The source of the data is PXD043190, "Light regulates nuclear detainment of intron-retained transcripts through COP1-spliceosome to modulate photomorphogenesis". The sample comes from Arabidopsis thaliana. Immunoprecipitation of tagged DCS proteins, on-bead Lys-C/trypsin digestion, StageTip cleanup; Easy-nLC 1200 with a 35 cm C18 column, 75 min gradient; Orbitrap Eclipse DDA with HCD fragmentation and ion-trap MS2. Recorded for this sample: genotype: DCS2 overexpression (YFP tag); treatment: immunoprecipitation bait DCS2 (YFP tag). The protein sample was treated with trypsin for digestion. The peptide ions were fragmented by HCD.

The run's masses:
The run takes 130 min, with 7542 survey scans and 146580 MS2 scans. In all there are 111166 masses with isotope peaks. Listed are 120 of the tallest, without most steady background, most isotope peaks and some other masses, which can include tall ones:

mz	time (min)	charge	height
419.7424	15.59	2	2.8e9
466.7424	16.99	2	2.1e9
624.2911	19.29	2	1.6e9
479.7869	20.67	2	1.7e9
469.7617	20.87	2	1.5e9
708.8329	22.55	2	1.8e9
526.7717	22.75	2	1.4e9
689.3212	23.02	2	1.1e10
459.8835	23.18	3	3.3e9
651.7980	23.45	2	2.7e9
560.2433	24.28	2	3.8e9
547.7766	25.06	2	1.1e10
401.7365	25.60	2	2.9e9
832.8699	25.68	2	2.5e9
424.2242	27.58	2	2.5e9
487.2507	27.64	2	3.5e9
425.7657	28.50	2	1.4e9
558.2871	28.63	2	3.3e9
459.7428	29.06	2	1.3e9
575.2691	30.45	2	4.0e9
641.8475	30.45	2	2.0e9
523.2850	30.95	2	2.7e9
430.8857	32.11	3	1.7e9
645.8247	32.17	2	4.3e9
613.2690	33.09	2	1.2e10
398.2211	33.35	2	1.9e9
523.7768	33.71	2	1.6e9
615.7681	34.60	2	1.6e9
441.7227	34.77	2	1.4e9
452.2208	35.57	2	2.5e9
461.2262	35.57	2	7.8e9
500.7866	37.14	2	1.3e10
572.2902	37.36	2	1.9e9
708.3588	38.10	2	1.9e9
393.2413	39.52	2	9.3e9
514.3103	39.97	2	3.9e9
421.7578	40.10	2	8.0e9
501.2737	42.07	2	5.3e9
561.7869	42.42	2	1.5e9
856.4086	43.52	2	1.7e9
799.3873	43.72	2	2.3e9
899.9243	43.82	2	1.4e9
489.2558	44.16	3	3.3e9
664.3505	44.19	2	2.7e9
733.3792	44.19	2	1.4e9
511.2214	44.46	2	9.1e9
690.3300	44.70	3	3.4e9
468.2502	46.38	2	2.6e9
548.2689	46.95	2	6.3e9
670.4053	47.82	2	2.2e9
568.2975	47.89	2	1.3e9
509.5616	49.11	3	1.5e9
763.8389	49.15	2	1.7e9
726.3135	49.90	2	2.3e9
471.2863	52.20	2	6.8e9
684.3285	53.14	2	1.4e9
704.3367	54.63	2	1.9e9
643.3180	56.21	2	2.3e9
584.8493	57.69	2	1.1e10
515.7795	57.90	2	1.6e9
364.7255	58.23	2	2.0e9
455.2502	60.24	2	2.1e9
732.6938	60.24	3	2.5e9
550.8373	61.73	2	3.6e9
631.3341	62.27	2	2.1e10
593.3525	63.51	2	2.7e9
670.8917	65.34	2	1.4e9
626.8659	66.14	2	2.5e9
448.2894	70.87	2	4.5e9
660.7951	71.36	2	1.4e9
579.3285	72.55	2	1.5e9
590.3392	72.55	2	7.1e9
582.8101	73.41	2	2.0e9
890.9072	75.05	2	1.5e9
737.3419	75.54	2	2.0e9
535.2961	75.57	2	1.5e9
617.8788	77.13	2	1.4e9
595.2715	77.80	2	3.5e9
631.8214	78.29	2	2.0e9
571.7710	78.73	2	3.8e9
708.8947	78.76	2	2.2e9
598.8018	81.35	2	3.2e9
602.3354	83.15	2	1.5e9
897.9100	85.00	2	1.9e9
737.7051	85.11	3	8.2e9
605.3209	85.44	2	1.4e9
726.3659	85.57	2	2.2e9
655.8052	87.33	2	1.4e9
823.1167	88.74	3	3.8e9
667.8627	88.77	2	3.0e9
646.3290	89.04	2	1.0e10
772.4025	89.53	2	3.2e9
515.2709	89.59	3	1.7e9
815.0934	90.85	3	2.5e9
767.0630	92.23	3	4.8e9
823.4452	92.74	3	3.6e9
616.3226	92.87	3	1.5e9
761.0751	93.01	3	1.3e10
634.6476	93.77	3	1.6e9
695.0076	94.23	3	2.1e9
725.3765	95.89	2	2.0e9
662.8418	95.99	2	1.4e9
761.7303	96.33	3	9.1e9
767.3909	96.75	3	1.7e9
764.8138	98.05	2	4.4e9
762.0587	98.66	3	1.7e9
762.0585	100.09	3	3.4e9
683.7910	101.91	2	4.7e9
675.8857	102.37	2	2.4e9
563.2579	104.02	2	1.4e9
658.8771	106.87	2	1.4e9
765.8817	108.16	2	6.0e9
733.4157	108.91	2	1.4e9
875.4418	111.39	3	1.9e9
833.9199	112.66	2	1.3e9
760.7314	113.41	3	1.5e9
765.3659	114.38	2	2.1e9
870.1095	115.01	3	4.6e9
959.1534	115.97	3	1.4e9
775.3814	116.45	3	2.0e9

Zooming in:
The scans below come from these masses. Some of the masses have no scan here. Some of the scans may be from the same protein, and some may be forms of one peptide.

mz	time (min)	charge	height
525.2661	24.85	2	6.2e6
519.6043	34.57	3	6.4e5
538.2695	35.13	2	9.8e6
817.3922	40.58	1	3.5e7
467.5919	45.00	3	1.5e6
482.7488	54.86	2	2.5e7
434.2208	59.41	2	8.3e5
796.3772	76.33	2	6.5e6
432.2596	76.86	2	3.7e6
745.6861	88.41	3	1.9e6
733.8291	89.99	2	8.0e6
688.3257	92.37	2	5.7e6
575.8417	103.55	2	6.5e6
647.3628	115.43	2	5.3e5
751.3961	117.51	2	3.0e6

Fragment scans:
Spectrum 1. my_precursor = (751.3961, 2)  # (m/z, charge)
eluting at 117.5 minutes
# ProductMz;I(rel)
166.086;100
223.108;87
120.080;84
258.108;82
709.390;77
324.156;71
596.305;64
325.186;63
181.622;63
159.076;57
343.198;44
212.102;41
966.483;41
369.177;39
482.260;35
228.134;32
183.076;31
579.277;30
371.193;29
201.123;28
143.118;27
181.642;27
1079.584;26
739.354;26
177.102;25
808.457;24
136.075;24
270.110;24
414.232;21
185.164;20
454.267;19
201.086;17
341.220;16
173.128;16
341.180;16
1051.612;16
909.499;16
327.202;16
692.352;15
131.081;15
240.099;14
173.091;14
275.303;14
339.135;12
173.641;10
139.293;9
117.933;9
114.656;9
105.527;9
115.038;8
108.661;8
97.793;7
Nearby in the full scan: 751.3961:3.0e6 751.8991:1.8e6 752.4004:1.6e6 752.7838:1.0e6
Fragment annotation: 166.086 = y1+ | 223.108 = y2+ | 120.080 = imm. F | 258.108 = b3+ | 324.156 = y3+ | 596.305 = int. PDGVLN | 343.198 = a4+ | 966.483 = b10+ | 369.177 = int. PDGV | 482.260 = int. PDGVL | 183.076 = b2-H2O+ | 371.193 = b4+ | 1079.584 = b11+ | 739.354 = b8+ | 270.110 = int. PDG | 201.086 = b2+ | 341.220 = int. LNI | 327.202 = int. VLN | 240.099 = b3-H2O+ | 173.091 = a2+
Peptide matches:
#1 EAGIPDGVLNIVTGF [99%]

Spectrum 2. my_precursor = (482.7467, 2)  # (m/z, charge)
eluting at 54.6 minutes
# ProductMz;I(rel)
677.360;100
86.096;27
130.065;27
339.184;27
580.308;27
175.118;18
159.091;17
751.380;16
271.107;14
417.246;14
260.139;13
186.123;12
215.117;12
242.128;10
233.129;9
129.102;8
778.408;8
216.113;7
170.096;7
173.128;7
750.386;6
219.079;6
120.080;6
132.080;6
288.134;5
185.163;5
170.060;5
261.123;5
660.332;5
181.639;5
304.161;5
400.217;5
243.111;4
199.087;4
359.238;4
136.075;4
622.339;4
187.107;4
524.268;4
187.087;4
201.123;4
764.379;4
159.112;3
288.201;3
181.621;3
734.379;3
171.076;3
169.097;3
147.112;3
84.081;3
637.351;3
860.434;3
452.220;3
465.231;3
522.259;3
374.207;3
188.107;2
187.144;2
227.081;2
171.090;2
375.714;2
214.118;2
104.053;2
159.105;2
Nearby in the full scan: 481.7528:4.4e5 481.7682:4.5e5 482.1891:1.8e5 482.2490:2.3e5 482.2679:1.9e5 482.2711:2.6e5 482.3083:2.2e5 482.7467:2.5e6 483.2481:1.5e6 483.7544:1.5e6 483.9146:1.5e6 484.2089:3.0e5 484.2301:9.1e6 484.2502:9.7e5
Fragment annotation: 677.360 = y5+ | 86.096 = imm. L/I | 339.184 = y5++ | 580.308 = y4+ | 175.118 = y1+ | 159.091 = imm. W | 417.246 = y3+ | 260.139 = a2+ | 233.129 = int. PY-CO | 778.408 = y6+ | 288.134 = b2+ | 261.123 = int. PY | 660.332 = y5-NH3+ | 304.161 = y2+ | 400.217 = y3-NH3+ | 136.075 = imm. Y | 374.207 = int. PYL
Peptide matches:
#1 WTPYLER [99%]

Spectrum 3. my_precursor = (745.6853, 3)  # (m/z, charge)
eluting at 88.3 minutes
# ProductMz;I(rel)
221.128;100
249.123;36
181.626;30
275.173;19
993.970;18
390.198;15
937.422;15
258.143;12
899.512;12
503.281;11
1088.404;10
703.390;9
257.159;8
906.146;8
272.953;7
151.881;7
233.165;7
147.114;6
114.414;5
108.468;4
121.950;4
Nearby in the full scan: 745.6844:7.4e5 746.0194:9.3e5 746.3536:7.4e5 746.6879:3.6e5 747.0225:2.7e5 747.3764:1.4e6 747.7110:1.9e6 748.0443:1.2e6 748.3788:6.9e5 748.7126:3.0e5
Fragment annotation: 221.128 = a2+ | 249.123 = b2+ | 275.173 = y2+ | 993.970 = y17++ | 390.198 = y3+ | 937.422 = y16++ | 258.143 = y2-NH3+ | 899.512 = y8+ | 503.281 = y4+ | 703.390 = y6+ | 257.159 = y2-H2O+ | 147.114 = y1+
Peptide matches:
#1 TFIEEYADHDDPVTVIDQK [90%]

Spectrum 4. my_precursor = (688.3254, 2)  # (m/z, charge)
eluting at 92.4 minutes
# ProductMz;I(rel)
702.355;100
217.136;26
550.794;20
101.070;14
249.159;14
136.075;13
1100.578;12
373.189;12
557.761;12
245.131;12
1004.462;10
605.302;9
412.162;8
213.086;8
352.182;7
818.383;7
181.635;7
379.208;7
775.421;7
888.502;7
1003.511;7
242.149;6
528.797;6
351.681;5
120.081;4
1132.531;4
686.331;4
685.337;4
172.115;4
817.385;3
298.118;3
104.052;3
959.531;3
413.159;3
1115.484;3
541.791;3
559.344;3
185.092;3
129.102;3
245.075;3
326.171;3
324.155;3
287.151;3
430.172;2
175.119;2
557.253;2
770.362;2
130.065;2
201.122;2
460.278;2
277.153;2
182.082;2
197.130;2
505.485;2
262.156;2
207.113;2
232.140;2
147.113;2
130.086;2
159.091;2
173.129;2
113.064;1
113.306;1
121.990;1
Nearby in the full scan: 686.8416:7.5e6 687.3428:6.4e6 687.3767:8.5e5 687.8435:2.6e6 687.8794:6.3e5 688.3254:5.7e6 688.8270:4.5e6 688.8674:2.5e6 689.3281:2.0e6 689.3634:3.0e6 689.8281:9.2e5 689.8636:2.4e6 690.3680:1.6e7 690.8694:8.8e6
Fragment annotation: 702.355 = y6+ | 217.136 = a2+ | 101.070 = imm. Q | 373.189 = b3+ | 245.131 = b2+ | 605.302 = y5+ | 213.086 = int. DP | 379.208 = y3+ | 242.149 = int. LQ | 351.681 = y6++ | 120.081 = imm. F | 817.385 = y7+ | 104.052 = imm. M | 185.092 = int. DP-CO | 324.155 = int. PPE | 430.172 = int. QWD | 175.119 = y1+ | 557.253 = y9-H2O++ | 232.140 = y2+ | 159.091 = imm. W
Peptide matches:
#1 MLQWDPPEFGR [99%]

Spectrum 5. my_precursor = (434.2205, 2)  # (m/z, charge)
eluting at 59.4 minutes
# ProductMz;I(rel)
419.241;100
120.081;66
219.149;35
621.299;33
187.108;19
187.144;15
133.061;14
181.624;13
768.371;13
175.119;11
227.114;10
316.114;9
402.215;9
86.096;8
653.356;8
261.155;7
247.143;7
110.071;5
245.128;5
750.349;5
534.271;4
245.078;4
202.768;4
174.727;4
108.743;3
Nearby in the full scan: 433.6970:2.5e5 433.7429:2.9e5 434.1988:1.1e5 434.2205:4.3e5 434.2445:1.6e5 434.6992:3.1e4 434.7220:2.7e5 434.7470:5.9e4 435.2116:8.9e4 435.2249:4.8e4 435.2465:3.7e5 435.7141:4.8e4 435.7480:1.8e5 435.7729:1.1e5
Fragment annotation: 419.241 = y3+ | 120.081 = imm. F | 219.149 = a2+ | 621.299 = y5+ | 768.371 = y6+ | 175.119 = y1+ | 402.215 = y3-NH3+ | 247.143 = b2+ | 245.128 = int. PF | 750.349 = y6-H2O+ | 534.271 = y4+
Peptide matches:
#1 VFSDPFR [99%]

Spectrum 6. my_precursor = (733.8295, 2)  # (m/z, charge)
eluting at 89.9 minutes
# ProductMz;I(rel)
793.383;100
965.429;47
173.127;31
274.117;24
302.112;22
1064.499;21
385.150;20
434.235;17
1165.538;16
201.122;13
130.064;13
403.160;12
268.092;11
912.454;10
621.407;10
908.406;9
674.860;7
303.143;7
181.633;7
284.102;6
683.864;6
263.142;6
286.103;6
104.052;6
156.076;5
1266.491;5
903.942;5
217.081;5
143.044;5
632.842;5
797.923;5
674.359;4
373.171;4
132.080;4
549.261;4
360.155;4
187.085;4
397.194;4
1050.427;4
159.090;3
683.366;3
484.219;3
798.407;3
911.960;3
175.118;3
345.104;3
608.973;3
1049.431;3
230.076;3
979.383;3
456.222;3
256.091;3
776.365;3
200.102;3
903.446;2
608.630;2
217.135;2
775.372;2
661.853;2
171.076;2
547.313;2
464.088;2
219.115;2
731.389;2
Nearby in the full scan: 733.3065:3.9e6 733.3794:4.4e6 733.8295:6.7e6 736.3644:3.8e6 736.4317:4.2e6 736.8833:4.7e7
Fragment annotation: 793.383 = y7+ | 965.429 = y9+ | 173.127 = int. TV-CO | 274.117 = a2+ | 302.112 = b2+ | 1064.499 = y10+ | 385.150 = b3-H2O+ | 434.235 = y4+ | 1165.538 = y11+ | 201.122 = int. TV | 403.160 = b3+ | 908.406 = y8+ | 284.102 = b2-H2O+ | 373.171 = int. TVGD | 549.261 = y5+ | 360.155 = int. DPF | 397.194 = y7++ | 159.090 = imm. W | 484.219 = b4-H2O+ | 175.118 = y1+ | 775.372 = y7-H2O+
Peptide matches:
#1 DWTVGDPFDSTAR [99%]

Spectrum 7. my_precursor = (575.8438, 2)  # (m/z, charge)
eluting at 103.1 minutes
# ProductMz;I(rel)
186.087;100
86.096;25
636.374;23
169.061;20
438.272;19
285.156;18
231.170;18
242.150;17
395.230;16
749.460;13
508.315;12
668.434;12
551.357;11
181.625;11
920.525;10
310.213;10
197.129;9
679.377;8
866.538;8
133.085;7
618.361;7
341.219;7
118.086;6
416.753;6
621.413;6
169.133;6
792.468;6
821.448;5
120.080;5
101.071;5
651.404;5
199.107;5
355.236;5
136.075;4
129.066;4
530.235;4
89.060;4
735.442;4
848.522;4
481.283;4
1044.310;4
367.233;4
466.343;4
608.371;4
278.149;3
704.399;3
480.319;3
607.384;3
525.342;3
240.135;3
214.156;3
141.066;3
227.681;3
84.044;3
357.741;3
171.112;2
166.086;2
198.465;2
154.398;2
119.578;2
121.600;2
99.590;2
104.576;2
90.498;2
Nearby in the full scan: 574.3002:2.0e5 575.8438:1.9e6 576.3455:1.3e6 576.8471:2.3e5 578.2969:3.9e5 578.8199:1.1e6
Fragment annotation: 186.087 = b2+ | 86.096 = imm. L/I | 636.374 = int. PTPVLQ | 169.061 = b2-NH3+ | 438.272 = int. PVLQ | 285.156 = b3+ | 231.170 = y2+ | 242.150 = int. LQ | 395.230 = int. VPTP | 508.315 = int. PTPVL | 668.434 = y6+ | 551.357 = int. PVLQI | 920.525 = b9+ | 310.213 = int. PVL | 197.129 = int. VP | 679.377 = b7+ | 866.538 = y8+ | 341.219 = y3-H2O+ | 118.086 = y1+ | 169.133 = int. VP-CO | 792.468 = b8+ | 101.071 = imm. Q | 651.404 = y6-NH3+ | 199.107 = int. PT | 355.236 = int. LQI | 848.522 = y8-H2O+ | 214.156 = int. LQ-CO | 84.044 = imm. Q-NH3 | 171.112 = int. PT-CO
Peptide matches:
#1 GQVPTPVLQIV [99%]

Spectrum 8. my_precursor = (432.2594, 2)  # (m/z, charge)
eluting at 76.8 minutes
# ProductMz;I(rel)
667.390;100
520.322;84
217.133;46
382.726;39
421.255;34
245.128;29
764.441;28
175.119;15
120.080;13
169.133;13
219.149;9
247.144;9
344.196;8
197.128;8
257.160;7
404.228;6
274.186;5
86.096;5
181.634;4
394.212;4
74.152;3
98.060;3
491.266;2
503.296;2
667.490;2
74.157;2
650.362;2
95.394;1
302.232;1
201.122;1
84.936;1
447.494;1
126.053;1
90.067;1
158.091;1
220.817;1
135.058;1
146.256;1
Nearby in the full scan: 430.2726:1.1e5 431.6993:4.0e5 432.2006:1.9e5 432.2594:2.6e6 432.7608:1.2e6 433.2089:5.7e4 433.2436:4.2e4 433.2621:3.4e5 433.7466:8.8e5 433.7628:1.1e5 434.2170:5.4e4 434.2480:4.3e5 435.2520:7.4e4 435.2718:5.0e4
Fragment annotation: 667.390 = y5+ | 520.322 = y4+ | 217.133 = int. PF-CO | 382.726 = y6++ | 421.255 = y3+ | 245.128 = int. PF | 764.441 = y6+ | 175.119 = y1+ | 120.080 = imm. F | 169.133 = a2+ | 219.149 = int. FV-CO | 247.144 = int. FV | 344.196 = b3+ | 197.128 = b2+ | 257.160 = y2-NH3+ | 404.228 = y3-NH3+ | 274.186 = y2+ | 394.212 = int. FVF | 491.266 = int. PFVF | 503.296 = y4-NH3+ | 650.362 = y5-NH3+ | 158.091 = y1-NH3+
Peptide matches:
#1 VPFVFVR [99%]

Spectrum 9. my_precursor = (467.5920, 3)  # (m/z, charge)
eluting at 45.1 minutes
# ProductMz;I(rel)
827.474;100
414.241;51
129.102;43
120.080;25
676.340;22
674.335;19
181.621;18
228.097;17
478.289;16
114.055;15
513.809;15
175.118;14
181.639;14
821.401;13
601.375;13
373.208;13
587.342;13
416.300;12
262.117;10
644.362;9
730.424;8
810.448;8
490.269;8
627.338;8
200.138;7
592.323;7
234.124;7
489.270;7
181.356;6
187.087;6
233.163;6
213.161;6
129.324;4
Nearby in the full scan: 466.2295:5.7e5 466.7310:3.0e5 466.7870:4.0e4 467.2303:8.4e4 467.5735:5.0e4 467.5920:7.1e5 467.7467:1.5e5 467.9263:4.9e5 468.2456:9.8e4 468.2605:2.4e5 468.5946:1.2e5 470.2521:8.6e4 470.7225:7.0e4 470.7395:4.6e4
Fragment annotation: 827.474 = y7+ | 414.241 = y7++ | 120.080 = imm. F | 228.097 = b2+ | 478.289 = y8++ | 114.055 = b1+ | 513.809 = y9++ | 175.118 = y1+ | 601.375 = y5+ | 587.342 = y10++ | 416.300 = y3+ | 262.117 = int. NF | 644.362 = y11++ | 730.424 = y6+ | 810.448 = y7-NH3+ | 200.138 = y3-NH3++ | 234.124 = int. NF-CO
Peptide matches:
#1 [+42.0106]-ANFAKPENALKR [99%]

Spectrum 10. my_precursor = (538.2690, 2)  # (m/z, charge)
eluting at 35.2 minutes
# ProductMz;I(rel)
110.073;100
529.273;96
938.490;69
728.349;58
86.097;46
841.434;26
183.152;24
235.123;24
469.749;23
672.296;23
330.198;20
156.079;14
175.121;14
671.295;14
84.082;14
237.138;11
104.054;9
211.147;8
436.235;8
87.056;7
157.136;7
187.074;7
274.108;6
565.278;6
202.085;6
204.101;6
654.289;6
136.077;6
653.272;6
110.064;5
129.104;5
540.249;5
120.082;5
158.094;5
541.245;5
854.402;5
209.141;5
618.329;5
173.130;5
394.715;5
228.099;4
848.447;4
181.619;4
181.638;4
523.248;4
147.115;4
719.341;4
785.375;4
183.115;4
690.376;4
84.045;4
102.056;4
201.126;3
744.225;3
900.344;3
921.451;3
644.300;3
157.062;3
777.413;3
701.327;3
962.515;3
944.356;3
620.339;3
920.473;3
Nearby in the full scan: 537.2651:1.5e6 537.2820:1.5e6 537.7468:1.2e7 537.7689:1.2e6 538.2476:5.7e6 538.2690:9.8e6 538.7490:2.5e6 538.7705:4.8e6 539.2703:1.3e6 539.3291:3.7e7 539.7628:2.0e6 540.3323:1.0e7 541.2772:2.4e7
Fragment annotation: 110.073 = imm. H | 529.273 = precursor-H2O++ | 938.490 = y7+ | 728.349 = y5+ | 86.097 = imm. L/I | 841.434 = y6+ | 183.152 = int. PI-CO | 235.123 = b2+ | 469.749 = y7++ | 330.198 = b3-H2O+ | 175.121 = y1+ | 211.147 = int. PI | 436.235 = y3+ | 87.056 = imm. N | 565.278 = y4+ | 136.077 = imm. Y | 120.082 = imm. F | 158.094 = y1-NH3+ | 84.045 = imm. E-H2O | 102.056 = imm. E | 921.451 = y7-NH3+ | 920.473 = y7-H2O+
Peptide matches:
#1 HPIYENFR [99%]

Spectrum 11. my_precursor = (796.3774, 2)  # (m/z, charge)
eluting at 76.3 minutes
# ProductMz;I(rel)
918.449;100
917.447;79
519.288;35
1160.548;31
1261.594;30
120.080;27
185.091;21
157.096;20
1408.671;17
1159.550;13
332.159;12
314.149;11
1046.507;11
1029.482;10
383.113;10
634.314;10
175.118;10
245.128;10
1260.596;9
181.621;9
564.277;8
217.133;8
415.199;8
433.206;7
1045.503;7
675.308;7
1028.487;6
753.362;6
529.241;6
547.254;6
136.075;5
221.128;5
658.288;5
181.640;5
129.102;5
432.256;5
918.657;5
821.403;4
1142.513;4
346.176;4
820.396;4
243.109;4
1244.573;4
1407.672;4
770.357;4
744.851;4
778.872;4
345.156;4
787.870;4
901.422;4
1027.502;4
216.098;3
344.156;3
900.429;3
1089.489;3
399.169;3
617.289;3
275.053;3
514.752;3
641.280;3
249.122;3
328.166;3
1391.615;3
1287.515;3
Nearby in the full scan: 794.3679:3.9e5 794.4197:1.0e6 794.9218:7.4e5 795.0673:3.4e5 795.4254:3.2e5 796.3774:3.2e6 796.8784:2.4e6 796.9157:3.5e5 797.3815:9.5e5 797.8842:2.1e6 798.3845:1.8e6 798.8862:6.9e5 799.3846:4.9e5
Fragment annotation: 917.447 = y8+ | 519.288 = y5+ | 120.080 = imm. F | 185.091 = b2+ | 157.096 = a2+ | 1159.550 = y10+ | 332.159 = b3+ | 314.149 = b3-H2O+ | 634.314 = y6+ | 175.118 = y1+ | 245.128 = int. PF | 1260.596 = y11+ | 217.133 = int. PF-CO | 415.199 = b4-H2O+ | 433.206 = b4+ | 1045.503 = y9+ | 675.308 = b6+ | 1028.487 = y9-NH3+ | 529.241 = b5-H2O+ | 547.254 = b5+ | 221.128 = int. FT-CO | 658.288 = b6-NH3+ | 432.256 = y4+ | 821.403 = y7+ 13C | 1142.513 = y10-NH3+ | 346.176 = int. PFT | 820.396 = y7+ | 243.109 = int. NQ | 1407.672 = y12+ | 787.870 = precursor-NH3++ | 1027.502 = y9-H2O+ | 216.098 = int. TN | 344.156 = int. TNQ | 399.169 = int. PWD | 617.289 = y6-NH3+ | 249.122 = int. FT | 328.166 = int. PFT-H2O | 1287.515 = b12-NH3+
Peptide matches:
#1 SPFTNQPWDSGSLR [99%]

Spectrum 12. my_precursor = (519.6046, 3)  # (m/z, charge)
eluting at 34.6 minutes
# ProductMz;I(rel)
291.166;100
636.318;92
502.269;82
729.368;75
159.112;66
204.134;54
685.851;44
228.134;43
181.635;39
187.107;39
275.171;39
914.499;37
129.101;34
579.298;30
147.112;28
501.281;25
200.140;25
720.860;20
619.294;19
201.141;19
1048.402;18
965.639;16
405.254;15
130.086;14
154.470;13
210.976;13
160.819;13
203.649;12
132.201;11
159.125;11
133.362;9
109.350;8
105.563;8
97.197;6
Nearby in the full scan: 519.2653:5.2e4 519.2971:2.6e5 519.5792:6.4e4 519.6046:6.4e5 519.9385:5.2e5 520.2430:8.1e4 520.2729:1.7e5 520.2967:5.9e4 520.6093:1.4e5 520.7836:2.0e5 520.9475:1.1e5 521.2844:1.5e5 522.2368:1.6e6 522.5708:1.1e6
Fragment annotation: 636.318 = y12++ | 729.368 = y14++ | 159.112 = a2+ | 204.134 = y2+ | 685.851 = y13++ | 187.107 = b2+ | 275.171 = y3+ | 914.499 = y9+ | 129.101 = y1-H2O+ | 579.298 = y11++ | 147.112 = y1+ | 720.860 = y14-NH3++ | 130.086 = y1-NH3+
Peptide matches:
#1 VSVNNETGRLPDAGK [99%]

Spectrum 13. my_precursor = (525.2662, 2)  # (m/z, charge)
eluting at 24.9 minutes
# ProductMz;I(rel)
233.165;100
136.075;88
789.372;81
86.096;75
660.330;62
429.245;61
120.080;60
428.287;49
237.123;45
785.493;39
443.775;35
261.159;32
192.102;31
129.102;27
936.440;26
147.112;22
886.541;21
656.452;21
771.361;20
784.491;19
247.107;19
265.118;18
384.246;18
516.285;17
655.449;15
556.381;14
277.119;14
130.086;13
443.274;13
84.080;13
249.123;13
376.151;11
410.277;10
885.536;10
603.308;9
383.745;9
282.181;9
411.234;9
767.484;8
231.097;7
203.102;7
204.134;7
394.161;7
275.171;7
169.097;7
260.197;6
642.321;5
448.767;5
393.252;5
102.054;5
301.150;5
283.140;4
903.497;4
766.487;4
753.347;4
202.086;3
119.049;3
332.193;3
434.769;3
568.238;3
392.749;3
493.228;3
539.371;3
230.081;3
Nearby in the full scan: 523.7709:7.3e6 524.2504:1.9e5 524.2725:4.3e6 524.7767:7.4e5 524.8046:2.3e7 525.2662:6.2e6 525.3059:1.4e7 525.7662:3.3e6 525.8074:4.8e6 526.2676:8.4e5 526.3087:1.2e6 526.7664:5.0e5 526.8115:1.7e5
Fragment annotation: 233.165 = a2+ | 789.372 = y9+ | 86.096 = imm. L/I | 660.330 = y8+ | 429.245 = y5+ | 120.080 = imm. F | 261.159 = b2+ | 129.102 = y1-H2O+ | 936.440 = y10+ | 147.112 = y1+ | 771.361 = y9-H2O+ | 277.119 = int. FE | 130.086 = y1-NH3+ | 84.080 = imm. K-NH3 | 249.123 = int. FE-CO | 603.308 = y7+ | 204.134 = y2+ | 275.171 = y3+ | 642.321 = y8-H2O+ | 102.054 = imm. E | 283.140 = int. PGAG | 332.193 = y4+
Peptide matches:
#1 IFEGSSPGAGK [99%]

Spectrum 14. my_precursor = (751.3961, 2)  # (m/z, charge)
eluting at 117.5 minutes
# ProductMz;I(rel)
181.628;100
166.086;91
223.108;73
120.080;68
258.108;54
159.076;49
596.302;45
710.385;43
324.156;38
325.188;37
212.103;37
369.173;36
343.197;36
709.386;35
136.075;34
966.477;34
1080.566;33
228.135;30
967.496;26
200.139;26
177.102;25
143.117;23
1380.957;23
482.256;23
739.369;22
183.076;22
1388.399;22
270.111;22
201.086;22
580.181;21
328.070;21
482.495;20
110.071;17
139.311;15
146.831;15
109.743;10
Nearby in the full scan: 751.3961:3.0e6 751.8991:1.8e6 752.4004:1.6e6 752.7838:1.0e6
The same precursor as scan 1 and at about the same time. Recurring here: that scan's b2+, b3+, b8+, b10+, y1+, y2+ and y3+.
Fragment annotation: 166.086 = y1+ | 223.108 = y2+ | 120.080 = imm. F | 258.108 = b3+ | 596.302 = int. PDGVLN | 324.156 = y3+ | 369.173 = int. PDGV | 966.477 = b10+ | 739.369 = b8+ | 183.076 = b2-H2O+ | 270.111 = int. PDG | 201.086 = b2+
Peptide matches:
#1 EAGIPDGVLNIVTGF [99%]

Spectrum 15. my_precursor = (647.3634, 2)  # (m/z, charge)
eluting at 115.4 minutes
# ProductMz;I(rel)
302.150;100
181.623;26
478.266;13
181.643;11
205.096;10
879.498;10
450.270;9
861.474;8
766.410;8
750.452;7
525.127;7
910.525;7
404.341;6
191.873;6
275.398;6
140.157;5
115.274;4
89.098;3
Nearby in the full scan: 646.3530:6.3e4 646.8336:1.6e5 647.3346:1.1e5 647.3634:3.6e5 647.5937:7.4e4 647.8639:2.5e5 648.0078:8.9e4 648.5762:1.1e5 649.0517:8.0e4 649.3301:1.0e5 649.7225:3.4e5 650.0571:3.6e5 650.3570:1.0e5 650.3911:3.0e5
Fragment annotation: 302.150 = y2+ | 478.266 = b5-H2O+ | 205.096 = y1+ | 879.498 = b9+ | 861.474 = b9-H2O+ | 766.410 = b8+
Peptide matches:
#1 EPIGVVGNIIPW [90%]

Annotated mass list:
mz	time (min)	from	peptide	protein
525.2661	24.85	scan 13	IFEGSSPGAGK	ARA1
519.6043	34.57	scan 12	VSVNNETGRLPDAGK	TRS120
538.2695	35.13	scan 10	HPIYENFR	ARA1
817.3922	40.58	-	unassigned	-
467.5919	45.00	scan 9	[+42.0106]-ANFAKPENALKR	TIF3A1
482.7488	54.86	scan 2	WTPYLER	ARA1
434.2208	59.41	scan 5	VFSDPFR	TRS120
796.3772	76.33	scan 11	SPFTNQPWDSGSLR	TRS120
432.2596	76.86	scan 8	VPFVFVR	ARA1
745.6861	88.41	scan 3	TFIEEYADHDDPVTVIDQK	ARA1
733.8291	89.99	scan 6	DWTVGDPFDSTAR	ALDH2C4
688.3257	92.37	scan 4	MLQWDPPEFGR	FLN1
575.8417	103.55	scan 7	GQVPTPVLQIV	ARA1
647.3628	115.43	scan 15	EPIGVVGNIIPW	ALDH2C4
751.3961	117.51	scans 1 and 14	EAGIPDGVLNIVTGF	ALDH2C4

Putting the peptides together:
- Scans 1, 6, 14 and 15: 3 peptides of Aldehyde dehydrogenase family 2 member C4 (ALDH2C4, Q56YU0). These scans cover residues 157-168, 210-224 and 328-340 of its 501 residues.
- Scans 2, 3, 7, 8, 10 and 13: 6 peptides of L-arabinokinase (ARA1, O23461). These scans cover residues 351-357, 390-396, 607-617, 873-891, 902-909 and 1017-1027 of its 1039 residues.
- Scans 5, 11 and 12: 3 peptides of Trafficking protein particle complex II-specific subunit 120 homolog (TRS120, Q9FY61). These scans cover residues 56-69, 416-430 and 666-672 of its 1186 residues.